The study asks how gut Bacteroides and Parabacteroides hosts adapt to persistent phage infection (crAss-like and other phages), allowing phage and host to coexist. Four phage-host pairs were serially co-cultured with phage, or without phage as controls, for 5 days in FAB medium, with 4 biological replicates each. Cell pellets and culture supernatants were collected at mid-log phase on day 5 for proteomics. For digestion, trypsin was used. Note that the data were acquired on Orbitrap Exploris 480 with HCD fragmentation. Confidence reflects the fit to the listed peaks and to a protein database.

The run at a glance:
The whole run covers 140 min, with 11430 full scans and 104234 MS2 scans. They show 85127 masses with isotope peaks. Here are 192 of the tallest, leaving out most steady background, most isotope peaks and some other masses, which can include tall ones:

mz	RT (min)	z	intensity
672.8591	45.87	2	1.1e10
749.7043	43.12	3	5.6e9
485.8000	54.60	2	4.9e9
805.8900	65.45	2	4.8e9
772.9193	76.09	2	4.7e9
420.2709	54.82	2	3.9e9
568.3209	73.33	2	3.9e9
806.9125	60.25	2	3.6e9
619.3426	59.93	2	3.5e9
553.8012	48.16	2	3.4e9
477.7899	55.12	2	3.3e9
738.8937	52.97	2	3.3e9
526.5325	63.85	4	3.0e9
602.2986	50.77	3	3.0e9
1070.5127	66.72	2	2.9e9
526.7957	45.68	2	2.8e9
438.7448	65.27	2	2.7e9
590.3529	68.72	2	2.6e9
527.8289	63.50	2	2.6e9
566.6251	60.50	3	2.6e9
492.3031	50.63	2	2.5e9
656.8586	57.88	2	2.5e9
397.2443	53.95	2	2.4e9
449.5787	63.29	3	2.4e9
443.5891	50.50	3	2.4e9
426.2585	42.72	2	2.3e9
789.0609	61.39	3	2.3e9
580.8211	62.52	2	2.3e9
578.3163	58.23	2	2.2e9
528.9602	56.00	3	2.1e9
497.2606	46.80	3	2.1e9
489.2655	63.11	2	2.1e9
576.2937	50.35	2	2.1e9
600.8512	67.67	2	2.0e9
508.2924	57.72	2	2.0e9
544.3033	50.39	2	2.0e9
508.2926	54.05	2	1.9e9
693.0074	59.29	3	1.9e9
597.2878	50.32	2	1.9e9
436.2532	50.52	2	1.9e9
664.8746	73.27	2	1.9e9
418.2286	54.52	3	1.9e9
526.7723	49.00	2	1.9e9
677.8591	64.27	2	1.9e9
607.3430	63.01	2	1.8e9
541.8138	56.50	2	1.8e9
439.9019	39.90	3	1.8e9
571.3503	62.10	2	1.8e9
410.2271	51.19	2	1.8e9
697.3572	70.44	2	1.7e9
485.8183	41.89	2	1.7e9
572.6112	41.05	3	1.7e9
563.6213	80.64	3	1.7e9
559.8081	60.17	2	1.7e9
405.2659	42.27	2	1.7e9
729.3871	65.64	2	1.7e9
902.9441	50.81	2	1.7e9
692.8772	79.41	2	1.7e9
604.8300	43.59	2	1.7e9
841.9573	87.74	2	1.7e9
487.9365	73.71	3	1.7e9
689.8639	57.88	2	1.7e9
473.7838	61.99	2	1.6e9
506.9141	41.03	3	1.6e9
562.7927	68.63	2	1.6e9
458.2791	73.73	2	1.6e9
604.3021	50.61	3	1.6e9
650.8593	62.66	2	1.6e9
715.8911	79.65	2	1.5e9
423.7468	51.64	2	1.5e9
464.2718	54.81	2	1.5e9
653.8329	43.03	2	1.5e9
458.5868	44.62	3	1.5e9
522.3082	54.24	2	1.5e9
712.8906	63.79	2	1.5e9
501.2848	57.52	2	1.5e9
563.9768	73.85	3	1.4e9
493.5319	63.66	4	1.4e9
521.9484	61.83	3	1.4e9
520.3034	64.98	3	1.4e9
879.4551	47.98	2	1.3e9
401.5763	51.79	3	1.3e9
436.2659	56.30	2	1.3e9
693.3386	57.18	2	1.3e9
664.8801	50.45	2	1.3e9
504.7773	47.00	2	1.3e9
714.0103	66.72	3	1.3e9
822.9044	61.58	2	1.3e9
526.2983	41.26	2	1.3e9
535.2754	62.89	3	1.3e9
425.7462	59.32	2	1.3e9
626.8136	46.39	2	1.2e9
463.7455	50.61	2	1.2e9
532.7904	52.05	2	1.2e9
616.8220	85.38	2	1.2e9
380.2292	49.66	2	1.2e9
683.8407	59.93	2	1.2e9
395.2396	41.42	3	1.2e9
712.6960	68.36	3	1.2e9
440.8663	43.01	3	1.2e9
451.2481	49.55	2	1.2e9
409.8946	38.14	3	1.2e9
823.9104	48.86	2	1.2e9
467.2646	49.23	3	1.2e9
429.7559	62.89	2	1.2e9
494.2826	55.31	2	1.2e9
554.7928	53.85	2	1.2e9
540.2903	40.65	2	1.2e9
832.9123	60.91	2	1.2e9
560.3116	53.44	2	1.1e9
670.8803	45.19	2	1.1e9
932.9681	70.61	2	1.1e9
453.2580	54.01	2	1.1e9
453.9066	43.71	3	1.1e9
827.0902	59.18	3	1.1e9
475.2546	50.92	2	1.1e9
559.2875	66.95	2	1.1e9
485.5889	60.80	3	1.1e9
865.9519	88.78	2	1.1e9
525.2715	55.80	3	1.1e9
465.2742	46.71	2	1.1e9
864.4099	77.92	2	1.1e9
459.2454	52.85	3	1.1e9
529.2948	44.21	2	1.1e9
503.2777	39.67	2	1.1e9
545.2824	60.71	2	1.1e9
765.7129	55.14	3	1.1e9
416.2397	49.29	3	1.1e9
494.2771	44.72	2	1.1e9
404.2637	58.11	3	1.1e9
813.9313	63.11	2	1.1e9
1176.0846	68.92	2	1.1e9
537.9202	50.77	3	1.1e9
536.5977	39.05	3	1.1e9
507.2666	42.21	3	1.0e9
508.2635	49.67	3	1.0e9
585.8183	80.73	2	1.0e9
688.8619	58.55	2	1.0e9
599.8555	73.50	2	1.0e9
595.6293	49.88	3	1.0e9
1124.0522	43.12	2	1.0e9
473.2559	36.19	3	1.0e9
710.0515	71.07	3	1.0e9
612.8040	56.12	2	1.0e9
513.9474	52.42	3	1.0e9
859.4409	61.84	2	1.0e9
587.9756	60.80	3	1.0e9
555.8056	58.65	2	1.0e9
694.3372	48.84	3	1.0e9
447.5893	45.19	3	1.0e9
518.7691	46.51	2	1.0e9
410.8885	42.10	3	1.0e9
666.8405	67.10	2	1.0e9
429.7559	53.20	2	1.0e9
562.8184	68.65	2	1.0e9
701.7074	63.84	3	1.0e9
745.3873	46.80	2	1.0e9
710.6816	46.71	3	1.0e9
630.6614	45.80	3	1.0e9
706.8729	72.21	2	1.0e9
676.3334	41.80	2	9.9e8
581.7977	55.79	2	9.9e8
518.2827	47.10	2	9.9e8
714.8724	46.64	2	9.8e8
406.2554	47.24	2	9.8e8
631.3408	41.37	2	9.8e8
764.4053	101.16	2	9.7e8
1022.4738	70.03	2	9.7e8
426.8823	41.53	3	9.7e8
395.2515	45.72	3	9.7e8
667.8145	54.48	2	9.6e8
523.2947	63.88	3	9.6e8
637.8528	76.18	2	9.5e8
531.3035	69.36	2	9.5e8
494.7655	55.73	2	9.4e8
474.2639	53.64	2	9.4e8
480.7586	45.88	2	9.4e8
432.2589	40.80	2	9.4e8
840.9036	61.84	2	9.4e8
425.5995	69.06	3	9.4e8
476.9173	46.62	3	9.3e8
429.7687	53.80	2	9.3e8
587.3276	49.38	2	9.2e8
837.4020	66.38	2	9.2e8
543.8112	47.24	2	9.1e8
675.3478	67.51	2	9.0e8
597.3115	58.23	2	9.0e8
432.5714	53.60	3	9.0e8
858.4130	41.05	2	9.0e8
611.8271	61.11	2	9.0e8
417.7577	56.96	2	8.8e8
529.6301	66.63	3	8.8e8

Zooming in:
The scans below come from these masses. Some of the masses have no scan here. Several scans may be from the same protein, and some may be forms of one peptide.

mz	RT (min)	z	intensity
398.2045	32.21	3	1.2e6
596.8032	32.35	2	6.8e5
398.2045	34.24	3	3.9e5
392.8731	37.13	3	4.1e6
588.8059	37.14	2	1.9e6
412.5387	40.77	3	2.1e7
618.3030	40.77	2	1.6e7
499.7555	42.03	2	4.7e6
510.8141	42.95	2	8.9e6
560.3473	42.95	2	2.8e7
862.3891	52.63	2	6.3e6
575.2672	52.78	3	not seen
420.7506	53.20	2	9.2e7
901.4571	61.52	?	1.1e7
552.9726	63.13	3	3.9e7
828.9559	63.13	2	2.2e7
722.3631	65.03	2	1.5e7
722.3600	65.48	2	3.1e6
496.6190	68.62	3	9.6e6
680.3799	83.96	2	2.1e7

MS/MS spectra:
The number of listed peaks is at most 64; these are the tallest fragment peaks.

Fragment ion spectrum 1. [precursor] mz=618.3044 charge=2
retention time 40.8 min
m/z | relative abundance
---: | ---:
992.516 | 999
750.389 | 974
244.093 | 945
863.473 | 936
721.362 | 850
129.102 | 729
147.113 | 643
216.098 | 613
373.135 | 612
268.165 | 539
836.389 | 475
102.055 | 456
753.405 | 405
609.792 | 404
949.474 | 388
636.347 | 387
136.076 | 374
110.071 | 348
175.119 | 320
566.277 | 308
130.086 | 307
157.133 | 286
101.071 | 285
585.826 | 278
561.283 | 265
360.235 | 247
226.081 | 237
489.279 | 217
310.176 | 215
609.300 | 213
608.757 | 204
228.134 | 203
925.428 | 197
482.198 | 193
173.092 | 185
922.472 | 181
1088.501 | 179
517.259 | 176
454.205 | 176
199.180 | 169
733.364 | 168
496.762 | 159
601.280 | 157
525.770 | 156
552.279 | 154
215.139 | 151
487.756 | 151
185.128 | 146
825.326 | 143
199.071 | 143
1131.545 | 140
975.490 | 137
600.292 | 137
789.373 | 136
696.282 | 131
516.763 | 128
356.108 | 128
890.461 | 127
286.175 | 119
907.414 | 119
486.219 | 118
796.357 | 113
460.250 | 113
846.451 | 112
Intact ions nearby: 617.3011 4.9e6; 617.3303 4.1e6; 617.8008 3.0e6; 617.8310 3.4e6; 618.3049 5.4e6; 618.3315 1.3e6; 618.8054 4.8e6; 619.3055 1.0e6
Annotated peaks:
992.516  y8
750.389  y6
244.093  b2
863.473  y7
216.098  a2
373.135  b3
102.055  immonium E
609.792  prec-NH3(2+)
636.347  y5
175.119  y1
561.283  y9(2+)
360.235  y3
226.081  b2-H2O
489.279  y4
609.300  prec-H2O(2+)
228.134  LN internal
733.364  y6-NH3
496.762  y8(2+)
552.279  y9-H2O(2+)
487.756  y8-H2O(2+)
975.490  y8-NH3
356.108  b3-NH3
486.219  b4
846.451  y7-NH3
Rank 1: NEELNFEGKR
P(correct): 99%
Further peaks fit a co-eluting peptide: ATIIDPENHPK/2 at m/z 617.83, with y1 147.113, b2 173.092, b3 286.175, y6 721.362, y7 836.389, y8 949.474

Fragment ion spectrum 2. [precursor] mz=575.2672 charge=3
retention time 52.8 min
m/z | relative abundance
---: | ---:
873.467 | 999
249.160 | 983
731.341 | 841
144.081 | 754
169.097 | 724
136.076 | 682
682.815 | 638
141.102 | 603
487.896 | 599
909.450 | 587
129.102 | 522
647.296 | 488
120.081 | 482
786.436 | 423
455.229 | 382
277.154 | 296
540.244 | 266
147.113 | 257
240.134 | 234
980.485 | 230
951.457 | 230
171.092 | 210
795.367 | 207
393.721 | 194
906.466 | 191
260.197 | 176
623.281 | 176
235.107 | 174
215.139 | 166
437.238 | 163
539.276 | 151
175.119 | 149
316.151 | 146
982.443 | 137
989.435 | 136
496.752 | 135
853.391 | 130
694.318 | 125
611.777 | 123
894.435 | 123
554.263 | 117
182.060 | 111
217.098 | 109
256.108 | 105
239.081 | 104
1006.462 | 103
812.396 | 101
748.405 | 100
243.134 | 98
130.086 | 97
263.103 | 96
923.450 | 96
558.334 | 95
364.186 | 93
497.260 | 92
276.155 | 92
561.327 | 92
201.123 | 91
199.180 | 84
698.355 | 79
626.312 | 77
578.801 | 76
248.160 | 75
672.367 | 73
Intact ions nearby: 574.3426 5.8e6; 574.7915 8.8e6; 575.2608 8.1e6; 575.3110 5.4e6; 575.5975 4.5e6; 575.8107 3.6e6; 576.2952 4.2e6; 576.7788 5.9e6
Annotated peaks:
731.341  y13(2+)
682.815  y12(2+)
487.896  y13(3+)
647.296  y11(2+)
120.081  immonium F
235.107  a2
175.119  y1
496.752  y8(2+)
611.777  y10(2+)
554.263  y9(2+)
263.103  b2
Rank 1: FDPAADDTSRDNLMR
P(correct): 90%
Further peaks fit a co-eluting peptide: APAPNFTATMK/2 at m/z 574.79, with y1 147.113, b2 169.097, b3 240.134, y6 698.355, y7 812.396, y8 909.450, y9 980.485

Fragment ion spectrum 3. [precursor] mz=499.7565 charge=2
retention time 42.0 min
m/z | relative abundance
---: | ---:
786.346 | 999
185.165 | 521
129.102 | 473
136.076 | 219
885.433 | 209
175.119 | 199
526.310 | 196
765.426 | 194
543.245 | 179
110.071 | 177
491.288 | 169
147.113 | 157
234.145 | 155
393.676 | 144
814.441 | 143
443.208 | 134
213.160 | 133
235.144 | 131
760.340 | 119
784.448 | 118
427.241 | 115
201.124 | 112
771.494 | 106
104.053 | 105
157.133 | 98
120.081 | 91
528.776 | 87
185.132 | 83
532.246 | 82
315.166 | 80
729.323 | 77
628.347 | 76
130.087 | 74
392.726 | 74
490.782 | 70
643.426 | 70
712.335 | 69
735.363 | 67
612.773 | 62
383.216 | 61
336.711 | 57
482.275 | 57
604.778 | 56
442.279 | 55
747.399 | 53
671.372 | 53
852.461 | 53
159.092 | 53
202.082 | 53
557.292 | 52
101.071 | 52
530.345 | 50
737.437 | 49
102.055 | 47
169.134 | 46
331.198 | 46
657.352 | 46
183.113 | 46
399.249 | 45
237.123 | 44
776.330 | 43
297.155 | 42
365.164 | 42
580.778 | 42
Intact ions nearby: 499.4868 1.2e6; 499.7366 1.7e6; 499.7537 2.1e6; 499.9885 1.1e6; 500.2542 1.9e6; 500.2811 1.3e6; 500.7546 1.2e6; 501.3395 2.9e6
Annotated peaks:
786.346  y6
185.165  a2
175.119  y1
543.245  y4
110.071  immonium H
393.676  y6(2+)
443.208  y7(2+)
213.160  b2
729.323  y5
383.216  y3
159.092  immonium W
365.164  y5(2+)
Rank 1: IVGWC(cam)AHR
P(correct): 90%
Further peaks fit a co-eluting peptide: NRGVVM(ox)NPVDHPMGGGEGR/4 at m/z 499.49, with b4 427.241, b5 526.310, y6 532.246, y8 760.340

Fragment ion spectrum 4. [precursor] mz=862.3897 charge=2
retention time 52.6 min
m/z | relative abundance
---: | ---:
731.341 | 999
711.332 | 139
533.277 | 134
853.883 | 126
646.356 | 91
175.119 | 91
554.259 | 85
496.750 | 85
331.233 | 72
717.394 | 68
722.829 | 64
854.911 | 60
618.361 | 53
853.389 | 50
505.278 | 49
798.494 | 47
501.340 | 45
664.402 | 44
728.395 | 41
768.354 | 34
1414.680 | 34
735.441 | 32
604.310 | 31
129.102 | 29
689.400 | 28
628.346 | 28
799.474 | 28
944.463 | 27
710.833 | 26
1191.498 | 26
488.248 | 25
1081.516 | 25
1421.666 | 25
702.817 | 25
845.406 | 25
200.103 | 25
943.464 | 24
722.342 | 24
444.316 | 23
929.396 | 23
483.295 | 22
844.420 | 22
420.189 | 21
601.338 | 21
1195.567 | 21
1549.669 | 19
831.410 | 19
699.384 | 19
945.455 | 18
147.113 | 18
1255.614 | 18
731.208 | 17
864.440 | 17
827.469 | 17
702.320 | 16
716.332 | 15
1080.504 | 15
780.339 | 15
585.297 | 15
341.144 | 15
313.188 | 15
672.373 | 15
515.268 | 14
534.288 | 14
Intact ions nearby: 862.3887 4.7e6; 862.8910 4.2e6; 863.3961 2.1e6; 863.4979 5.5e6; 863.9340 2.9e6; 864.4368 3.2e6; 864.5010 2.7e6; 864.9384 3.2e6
Same neutral mass as scan 2, in a different charge state and at about the same time. Shared peaks include that scan's y1, y8(2+), y9(2+) and y13(2+).
Annotated peaks:
731.341  y13(2+)
533.277  y4
853.883  prec-NH3(2+)
175.119  y1
554.259  y9(2+)
496.750  y8(2+)
722.829  y13-NH3(2+)
853.389  prec-H2O(2+)
1191.498  b11
722.342  y13-H2O(2+)
1549.669  b14
780.339  y14-NH3(2+)
Rank 1: FDPAADDTSRDNLMR
P(correct): 90%

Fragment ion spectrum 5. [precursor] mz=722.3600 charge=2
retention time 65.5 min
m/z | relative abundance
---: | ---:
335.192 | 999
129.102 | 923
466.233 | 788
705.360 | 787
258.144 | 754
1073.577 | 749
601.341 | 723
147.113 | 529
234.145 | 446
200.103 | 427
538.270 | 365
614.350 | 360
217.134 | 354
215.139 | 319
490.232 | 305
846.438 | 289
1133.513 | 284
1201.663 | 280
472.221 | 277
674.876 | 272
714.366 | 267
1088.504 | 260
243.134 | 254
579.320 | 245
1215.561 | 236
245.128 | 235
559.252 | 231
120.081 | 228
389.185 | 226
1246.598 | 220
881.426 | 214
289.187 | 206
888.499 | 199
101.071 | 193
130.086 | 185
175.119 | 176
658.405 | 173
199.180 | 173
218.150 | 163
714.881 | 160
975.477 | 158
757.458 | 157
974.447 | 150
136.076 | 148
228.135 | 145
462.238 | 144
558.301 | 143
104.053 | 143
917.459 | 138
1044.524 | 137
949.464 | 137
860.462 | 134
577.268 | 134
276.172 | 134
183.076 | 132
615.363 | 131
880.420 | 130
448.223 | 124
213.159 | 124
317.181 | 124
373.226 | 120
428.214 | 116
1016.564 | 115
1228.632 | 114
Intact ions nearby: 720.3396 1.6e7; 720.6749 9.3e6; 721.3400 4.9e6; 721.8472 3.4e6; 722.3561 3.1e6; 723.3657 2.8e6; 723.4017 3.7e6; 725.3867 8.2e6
Annotated peaks:
129.102  y1-H2O
258.144  y2-NH3
147.113  y1
614.350  y5
215.139  a2
1088.504  y9
243.134  b2
101.071  immonium Q
130.086  y1-NH3
104.053  immonium M
Rank 1: ELINDNMPLEQK
P(correct): 90%

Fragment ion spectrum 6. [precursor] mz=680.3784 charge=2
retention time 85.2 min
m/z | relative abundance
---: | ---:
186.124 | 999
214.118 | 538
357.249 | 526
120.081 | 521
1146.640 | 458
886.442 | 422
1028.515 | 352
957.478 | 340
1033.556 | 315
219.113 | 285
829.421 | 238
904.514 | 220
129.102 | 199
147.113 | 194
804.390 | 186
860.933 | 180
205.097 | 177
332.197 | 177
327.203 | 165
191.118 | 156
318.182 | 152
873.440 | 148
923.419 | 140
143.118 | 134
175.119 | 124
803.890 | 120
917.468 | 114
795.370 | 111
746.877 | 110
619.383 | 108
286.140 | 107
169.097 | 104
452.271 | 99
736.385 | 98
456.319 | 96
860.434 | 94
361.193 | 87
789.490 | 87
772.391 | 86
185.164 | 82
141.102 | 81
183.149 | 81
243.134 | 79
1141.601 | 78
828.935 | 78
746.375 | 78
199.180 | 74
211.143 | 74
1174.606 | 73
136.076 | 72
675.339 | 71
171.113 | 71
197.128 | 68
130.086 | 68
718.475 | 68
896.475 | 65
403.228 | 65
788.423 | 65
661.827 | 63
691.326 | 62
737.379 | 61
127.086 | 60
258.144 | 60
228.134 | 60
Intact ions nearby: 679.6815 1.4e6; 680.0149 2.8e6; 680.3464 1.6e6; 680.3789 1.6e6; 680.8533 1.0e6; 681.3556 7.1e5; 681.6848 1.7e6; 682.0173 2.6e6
Annotated peaks:
186.124  a2
214.118  b2
357.249  y3
1146.640  y10
1033.556  y9
904.514  y8
129.102  y1-H2O
147.113  y1
327.203  b3
143.118  AV-CO internal
619.383  y5
286.140  DAV internal
456.319  y4
789.490  y7
183.149  PI-CO internal
243.134  LE internal
211.143  PI internal
136.076  immonium Y
171.113  AV internal
197.128  VP internal
130.086  y1-NH3
Rank 1: NVLEDAVYVPIK
P(correct): 99%
Further peaks fit a co-eluting peptide: FGILDGLM(ox)TTVHSTTATQK/3 at m/z 679.68, with b2 205.097, b3 318.182, y7 736.385, y8 873.440, y11 1174.606

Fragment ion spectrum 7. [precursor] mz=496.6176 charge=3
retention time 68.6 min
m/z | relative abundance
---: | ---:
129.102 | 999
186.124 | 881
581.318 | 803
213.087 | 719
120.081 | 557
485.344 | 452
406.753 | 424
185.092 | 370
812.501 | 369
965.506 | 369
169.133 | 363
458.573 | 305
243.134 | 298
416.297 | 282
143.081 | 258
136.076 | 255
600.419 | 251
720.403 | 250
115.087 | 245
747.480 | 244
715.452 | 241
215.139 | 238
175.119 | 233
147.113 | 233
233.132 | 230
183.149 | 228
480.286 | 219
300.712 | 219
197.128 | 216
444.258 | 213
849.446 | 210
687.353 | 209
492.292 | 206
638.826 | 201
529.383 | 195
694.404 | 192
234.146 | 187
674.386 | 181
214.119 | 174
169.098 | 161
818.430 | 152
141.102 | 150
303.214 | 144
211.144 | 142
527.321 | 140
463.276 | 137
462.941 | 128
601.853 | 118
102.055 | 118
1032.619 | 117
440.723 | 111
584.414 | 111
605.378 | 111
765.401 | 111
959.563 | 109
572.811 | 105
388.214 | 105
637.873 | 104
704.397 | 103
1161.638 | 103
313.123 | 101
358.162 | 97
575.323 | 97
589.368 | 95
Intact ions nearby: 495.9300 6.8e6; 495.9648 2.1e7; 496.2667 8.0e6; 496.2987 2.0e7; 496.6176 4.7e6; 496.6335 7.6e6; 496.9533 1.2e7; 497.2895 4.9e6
Compared with scan 6, the neutral mass is about 128.09 Da heavier. Recurring here: that scan's b2 and y1. Moved by the same mass: that scan's y3 to 485.344 (y4 here), y4 to 584.414 (y5 here), y5 to 747.480 (y6 here), y8 to 1032.619 (y9 here), y9 to 1161.638 (y10 here).
Annotated peaks:
129.102  y1-H2O
186.124  a2
485.344  y4
136.076  immonium Y
747.480  y6
147.113  y1
214.119  b2
102.055  immonium E
1032.619  y9
584.414  y5
572.811  y10-NH3(2+)
637.873  y11(2+)
1161.638  y10
358.162  LED internal
Rank 1: NVLEDAVYVPIKK
P(correct): 90%
Further peaks fit a co-eluting peptide: VGKLEFPDALLKR/3 at m/z 495.96, with y1 175.119, y2 303.214, y3 416.297, b5 527.321, y4 529.383, y5 600.419, b6 674.386, y7 812.501, y8 959.563

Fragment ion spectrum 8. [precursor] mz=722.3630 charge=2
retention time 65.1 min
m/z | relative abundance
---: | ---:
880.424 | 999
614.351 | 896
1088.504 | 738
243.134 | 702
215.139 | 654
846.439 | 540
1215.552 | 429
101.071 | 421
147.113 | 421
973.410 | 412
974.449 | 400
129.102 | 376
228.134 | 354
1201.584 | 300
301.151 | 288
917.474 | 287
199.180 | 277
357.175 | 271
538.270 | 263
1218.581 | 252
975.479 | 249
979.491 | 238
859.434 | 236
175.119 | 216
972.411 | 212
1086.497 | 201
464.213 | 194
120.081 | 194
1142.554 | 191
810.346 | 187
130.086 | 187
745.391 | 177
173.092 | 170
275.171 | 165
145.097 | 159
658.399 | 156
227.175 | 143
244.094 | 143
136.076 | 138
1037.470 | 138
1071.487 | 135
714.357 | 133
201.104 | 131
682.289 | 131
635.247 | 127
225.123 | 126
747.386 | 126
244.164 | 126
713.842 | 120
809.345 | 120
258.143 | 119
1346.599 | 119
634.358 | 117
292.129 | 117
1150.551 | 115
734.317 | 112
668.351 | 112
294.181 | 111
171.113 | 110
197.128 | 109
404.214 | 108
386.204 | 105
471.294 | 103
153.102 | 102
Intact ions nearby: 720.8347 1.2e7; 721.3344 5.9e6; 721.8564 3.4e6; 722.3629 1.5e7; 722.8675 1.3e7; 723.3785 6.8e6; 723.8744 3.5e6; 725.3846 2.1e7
Same precursor as scan 5 and at about the same time. The peaks in common include scan 5's b2, y1, y5 and y9.
Annotated peaks:
614.351  y5
1088.504  y9
243.134  b2
215.139  a2
101.071  immonium Q
147.113  y1
129.102  y1-H2O
1201.584  y10
859.434  y7
130.086  y1-NH3
745.391  y6
275.171  y2
225.123  b2-H2O
713.842  prec-NH3(2+)
258.143  y2-NH3
404.214  y3
386.204  y3-H2O
Rank 1: ELINDNMPLEQK
P(correct): 99%
Further peaks fit a co-eluting peptide: VAEDIAPDYPNLK/2 at m/z 722.87, with b2 171.113, y4 471.294, y5 634.358, y7 846.439, y8 917.474, b9 974.449

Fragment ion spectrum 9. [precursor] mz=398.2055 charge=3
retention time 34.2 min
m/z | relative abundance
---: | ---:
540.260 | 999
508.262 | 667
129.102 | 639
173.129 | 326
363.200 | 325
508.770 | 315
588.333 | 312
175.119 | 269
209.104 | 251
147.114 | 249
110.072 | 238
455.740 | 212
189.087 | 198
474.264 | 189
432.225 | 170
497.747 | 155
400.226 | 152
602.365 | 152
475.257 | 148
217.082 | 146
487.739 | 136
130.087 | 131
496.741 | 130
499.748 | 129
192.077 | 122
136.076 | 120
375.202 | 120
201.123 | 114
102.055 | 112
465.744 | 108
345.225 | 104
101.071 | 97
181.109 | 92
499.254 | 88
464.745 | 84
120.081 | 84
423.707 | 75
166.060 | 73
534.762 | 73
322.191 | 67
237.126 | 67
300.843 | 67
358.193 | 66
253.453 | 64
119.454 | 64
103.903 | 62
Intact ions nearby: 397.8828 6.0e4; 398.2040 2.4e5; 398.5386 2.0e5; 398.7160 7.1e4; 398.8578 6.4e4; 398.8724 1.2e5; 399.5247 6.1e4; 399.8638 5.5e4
Annotated peaks:
540.260  y9(2+)
508.262  y9-CH4SO(2+)
173.129  a2
175.119  y1
474.264  y4
432.225  y7(2+)
400.226  y7-CH4SO(2+)
602.365  y5
487.739  y8-H2O(2+)
496.741  y8(2+)
375.202  y6(2+)
201.123  b2
102.055  immonium E
345.225  y3
464.745  y8-CH4SO(2+)
423.707  y7-NH3(2+)
Rank 1: LSENM(ox)KEAVR
P(correct): 99%

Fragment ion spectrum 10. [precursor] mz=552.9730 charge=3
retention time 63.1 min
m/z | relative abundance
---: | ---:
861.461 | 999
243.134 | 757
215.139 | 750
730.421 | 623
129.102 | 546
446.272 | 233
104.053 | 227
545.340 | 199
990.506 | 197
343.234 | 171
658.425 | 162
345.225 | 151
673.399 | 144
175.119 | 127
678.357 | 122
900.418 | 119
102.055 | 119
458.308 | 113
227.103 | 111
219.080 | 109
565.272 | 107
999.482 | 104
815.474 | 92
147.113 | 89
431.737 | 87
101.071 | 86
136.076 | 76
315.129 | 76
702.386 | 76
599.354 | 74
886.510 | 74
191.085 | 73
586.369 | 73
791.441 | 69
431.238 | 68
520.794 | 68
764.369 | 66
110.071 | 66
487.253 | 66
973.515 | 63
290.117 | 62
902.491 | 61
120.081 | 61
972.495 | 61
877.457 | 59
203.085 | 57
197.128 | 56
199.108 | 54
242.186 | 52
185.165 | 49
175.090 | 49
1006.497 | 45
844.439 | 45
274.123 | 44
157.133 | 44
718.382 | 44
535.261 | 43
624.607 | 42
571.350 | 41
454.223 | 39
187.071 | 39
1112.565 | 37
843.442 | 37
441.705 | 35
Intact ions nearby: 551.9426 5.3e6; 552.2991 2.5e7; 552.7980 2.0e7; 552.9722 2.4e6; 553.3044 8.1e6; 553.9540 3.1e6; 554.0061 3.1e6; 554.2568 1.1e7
Annotated peaks:
446.272  y4
545.340  y5
658.425  y6
175.119  y1
900.418  b9
102.055  immonium E
999.482  b10
791.441  y15-H2O(2+)
1112.565  b11
441.705  b9-H2O(2+)
Rank 1: GLRNEDGTGVLVGLTR
P(correct): 90%
Further peaks fit a co-eluting peptide: LEMGSQLGLR/2 at m/z 552.30, with b2 243.134, y3 345.225, y4 458.308, y5 586.369, y6 673.399, y7 730.421, y8 861.461, y9 990.506

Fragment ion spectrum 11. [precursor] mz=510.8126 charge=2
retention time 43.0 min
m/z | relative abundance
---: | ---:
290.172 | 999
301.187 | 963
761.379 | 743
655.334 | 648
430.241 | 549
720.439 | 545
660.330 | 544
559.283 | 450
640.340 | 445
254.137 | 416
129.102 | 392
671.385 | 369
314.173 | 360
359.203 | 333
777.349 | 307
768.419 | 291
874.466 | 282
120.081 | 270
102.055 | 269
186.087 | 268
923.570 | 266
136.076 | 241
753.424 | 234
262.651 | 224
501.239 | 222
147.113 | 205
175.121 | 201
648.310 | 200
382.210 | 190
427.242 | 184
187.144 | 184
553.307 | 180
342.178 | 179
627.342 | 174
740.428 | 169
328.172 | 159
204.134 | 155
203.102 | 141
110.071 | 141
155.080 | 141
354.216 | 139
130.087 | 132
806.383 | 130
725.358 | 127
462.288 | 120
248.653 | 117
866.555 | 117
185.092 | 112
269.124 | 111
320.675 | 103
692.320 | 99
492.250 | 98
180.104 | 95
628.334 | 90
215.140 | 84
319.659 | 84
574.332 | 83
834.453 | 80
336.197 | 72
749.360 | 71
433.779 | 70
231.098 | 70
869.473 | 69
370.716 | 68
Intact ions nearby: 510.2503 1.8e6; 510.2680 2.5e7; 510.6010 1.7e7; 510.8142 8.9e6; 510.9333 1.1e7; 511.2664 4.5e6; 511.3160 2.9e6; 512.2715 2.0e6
Annotated peaks:
301.187  y3
720.439  b8
129.102  y1-H2O
923.570  y10
147.113  y1
382.210  b5
204.134  y2
155.080  b2
354.216  a5
130.087  y1-NH3
462.288  y10(2+)
866.555  y9
269.124  b4
433.779  y9(2+)
Rank 1: PGGGLKPIPGK
P(correct): 99%

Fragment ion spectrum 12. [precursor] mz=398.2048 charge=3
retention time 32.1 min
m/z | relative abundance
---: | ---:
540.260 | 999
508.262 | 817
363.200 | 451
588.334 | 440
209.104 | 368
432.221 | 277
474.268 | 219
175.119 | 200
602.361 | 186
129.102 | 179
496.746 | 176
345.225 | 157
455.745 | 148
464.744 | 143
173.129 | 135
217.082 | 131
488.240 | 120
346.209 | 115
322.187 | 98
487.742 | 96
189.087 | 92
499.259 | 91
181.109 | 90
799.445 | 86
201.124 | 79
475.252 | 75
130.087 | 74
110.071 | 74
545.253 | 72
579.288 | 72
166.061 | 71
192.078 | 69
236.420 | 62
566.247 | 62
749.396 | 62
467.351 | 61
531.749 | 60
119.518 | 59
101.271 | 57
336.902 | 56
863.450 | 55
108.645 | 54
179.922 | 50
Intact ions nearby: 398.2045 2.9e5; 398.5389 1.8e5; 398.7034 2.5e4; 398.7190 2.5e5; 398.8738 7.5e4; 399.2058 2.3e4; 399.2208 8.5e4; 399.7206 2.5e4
The same precursor as scan 9, but 2 min earlier. Recurring here: scan 9's b2, y1, y3, y4, y5, y7(2+), y8(2+) and y9(2+).
Annotated peaks:
540.260  y9(2+)
508.262  y9-CH4SO(2+)
432.221  y7(2+)
474.268  y4
175.119  y1
602.361  y5
496.746  y8(2+)
345.225  y3
464.744  y8-CH4SO(2+)
173.129  a2
217.082  SE internal
487.742  y8-H2O(2+)
189.087  SE-CO internal
799.445  y7-CH4SO
201.124  b2
749.396  y6
531.749  y9-NH3(2+)
863.450  y7
Rank 1: LSENM(ox)KEAVR
P(correct): 99%

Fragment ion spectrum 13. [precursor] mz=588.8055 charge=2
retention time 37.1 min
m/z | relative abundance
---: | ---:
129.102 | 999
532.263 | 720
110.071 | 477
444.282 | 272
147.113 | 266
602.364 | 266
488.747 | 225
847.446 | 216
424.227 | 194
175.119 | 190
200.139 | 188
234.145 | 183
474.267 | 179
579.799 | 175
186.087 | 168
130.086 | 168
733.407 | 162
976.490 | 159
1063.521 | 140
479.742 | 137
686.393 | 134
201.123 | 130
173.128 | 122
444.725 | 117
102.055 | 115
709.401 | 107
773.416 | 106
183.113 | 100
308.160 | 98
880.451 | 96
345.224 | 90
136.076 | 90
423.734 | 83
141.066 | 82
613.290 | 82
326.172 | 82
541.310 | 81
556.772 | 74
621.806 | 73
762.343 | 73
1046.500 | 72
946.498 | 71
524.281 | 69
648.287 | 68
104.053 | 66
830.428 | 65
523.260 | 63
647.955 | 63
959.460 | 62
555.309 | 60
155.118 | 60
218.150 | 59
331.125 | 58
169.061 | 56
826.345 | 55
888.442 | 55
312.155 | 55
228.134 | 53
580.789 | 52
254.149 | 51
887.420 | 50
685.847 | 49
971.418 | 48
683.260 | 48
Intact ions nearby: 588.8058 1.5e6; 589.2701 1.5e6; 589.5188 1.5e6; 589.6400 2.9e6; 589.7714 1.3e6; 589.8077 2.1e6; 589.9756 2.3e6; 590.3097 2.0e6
Compared with scan 12, this peptide measures about 16.00 Da lighter. Recurring here: that scan's b2, y1, y3, y4 and y5. Shifted by that mass, divided by the ion's charge: scan 12's y6 to 733.407, y7 to 847.446, y7(2+) to 424.227, y8(2+) to 488.747, y9(2+) to 532.263.
Annotated peaks:
532.263  y9(2+)
602.364  y5
488.747  y8(2+)
847.446  y7
424.227  y7(2+)
175.119  y1
474.267  y4
579.799  prec-H2O(2+)
733.407  y6
976.490  y8
1063.521  y9
479.742  y8-H2O(2+)
201.123  b2
173.128  a2
102.055  immonium E
183.113  b2-H2O
345.224  y3
1046.500  y9-NH3
104.053  immonium M
523.260  y9-H2O(2+)
959.460  y8-NH3
331.125  SEN internal
312.155  b3-H2O
Rank 1: LSENMKEAVR
P(correct): 99%

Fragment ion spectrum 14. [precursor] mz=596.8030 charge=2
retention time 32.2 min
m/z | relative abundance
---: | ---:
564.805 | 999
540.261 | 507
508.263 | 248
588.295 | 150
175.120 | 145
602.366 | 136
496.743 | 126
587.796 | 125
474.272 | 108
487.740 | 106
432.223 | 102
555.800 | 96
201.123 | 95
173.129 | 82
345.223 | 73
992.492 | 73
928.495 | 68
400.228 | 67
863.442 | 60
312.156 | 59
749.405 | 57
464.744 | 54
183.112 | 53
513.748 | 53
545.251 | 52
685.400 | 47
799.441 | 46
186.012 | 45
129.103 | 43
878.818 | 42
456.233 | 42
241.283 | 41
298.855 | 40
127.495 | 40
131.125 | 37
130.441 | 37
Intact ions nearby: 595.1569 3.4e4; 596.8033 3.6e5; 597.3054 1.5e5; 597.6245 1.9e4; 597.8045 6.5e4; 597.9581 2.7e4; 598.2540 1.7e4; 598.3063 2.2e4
Same neutral mass as scan 12, at another charge and at about the same time. Recurring here: that scan's y3, y4, y5, y6, y7, y7(2+), y8(2+) and y9(2+).
Annotated peaks:
564.805  prec-CH4SO(2+)
540.261  y9(2+)
508.263  y9-CH4SO(2+)
588.295  prec-NH3(2+)
175.120  y1
602.366  y5
496.743  y8(2+)
587.796  prec-H2O(2+)
474.272  y4
487.740  y8-H2O(2+)
432.223  y7(2+)
201.123  b2
173.129  a2
345.223  y3
992.492  y8
400.228  y7-CH4SO(2+)
863.442  y7
312.156  b3-H2O
749.405  y6
464.744  y8-CH4SO(2+)
183.112  b2-H2O
685.400  y6-CH4SO
799.441  y7-CH4SO
Rank 1: LSENM(ox)KEAVR
P(correct): 99%

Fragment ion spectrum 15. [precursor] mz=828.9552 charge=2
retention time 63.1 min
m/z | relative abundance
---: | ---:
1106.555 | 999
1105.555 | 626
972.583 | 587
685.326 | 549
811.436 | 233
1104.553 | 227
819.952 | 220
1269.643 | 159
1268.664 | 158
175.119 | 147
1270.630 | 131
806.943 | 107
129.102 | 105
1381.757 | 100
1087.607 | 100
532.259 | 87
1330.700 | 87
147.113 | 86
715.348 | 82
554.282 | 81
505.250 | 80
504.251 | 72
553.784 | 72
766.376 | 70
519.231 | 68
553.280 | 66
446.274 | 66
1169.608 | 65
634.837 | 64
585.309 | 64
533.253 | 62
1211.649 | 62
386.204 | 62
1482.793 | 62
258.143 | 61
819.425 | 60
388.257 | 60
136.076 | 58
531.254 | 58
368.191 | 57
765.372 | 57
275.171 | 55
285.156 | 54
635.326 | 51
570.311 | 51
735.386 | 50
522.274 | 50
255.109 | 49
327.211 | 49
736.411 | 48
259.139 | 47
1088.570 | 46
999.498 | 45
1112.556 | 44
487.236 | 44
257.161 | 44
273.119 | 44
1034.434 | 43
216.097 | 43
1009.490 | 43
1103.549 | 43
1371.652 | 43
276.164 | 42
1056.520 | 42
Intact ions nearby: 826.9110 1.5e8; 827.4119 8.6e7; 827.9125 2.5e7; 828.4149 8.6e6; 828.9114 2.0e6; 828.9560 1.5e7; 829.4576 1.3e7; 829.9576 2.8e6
Same neutral mass as scan 10, at another charge and at about the same time. Recurring here: scan 10's b10, b11, y1 and y4.
Annotated peaks:
972.583  y10
685.326  b6
819.952  prec-H2O(2+)
1268.664  b13
175.119  y1
1381.757  b14
1087.607  y11
1330.700  y13
553.280  b5-NH3
446.274  y4
634.837  b13(2+)
1211.649  b12
1482.793  b15
570.311  b5
735.386  y14-NH3(2+)
327.211  b3
259.139  y2-NH3
999.498  b10
1112.556  b11
216.097  GTG internal
276.164  y2
Rank 1: GLRNEDGTGVLVGLTR
P(correct): 99%

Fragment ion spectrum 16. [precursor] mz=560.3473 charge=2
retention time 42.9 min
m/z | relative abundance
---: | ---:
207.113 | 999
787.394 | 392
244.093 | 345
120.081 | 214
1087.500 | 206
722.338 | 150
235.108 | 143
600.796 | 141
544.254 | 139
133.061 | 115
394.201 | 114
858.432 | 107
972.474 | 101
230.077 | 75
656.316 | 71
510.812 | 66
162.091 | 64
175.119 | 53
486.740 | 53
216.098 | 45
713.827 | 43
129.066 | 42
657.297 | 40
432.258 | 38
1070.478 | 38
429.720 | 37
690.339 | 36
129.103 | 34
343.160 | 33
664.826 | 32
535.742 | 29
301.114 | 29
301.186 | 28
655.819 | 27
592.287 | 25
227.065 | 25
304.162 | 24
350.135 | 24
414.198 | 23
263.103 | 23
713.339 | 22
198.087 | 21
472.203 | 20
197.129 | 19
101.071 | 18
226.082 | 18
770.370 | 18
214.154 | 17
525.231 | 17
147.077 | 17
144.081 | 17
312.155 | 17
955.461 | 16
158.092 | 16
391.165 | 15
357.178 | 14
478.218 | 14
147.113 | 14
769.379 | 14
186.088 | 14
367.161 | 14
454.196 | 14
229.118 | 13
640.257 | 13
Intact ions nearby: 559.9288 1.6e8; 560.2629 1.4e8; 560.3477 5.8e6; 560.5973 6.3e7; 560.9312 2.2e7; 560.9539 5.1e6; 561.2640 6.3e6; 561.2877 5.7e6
Annotated peaks:
510.812  y11(2+)
129.103  y1-H2O
301.186  y3
197.129  b2
147.113  y1
Rank 1: VPGGGLKPIPGK
P(correct): 90%

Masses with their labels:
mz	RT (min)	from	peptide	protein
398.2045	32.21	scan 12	LSENM(ox)KEAVR	Citrate synthase (A0A3E4IKE3)
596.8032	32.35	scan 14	LSENM(ox)KEAVR	Citrate synthase (A0A3E4IKE3)
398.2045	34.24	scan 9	LSENM(ox)KEAVR	Citrate synthase (A0A3E4IKE3)
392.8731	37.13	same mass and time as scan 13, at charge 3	LSENMKEAVR	Citrate synthase (A0A3E4IKE3)
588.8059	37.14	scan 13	LSENMKEAVR	Citrate synthase (A0A3E4IKE3)
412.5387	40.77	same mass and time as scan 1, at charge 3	NEELNFEGKR	Citrate synthase (A0A3E4IKE3)
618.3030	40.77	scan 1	NEELNFEGKR	Citrate synthase (A0A3E4IKE3)
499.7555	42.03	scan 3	IVGWC(cam)AHR	Citrate synthase (A0A3E4IKE3)
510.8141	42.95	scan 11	PGGGLKPIPGK	Citrate synthase (A0A3E4IKE3)
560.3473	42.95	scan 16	VPGGGLKPIPGK	Citrate synthase (A0A3E4IKE3)
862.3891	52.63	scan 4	FDPAADDTSRDNLMR	Citrate synthase (A0A3E4IKE3)
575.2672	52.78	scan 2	FDPAADDTSRDNLMR	Citrate synthase (A0A3E4IKE3)
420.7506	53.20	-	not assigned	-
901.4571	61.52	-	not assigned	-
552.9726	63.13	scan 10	GLRNEDGTGVLVGLTR	Citrate synthase (A0A3E4IKE3)
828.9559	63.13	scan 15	GLRNEDGTGVLVGLTR	Citrate synthase (A0A3E4IKE3)
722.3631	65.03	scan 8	ELINDNMPLEQK	Citrate synthase (A0A3E4IKE3)
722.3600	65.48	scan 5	ELINDNMPLEQK	Citrate synthase (A0A3E4IKE3)
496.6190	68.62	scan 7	NVLEDAVYVPIKK	Citrate synthase (A0A3E4IKE3)
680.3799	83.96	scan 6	NVLEDAVYVPIK	Citrate synthase (A0A3E4IKE3)

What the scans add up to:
- Scans 1, 2, 3, 4, 5, 6, 7, 8, 9, 10, 11, 12, 13, 14, 15 and 16: 10 peptides of Citrate synthase (DWX27_18970, A0A3E4IKE3, Bacteroides intestinalis). These scans cover residues 10-19, 33-48, 58-69, 115-126, 153-167, 409-426 and 434-446 of its 447 residues.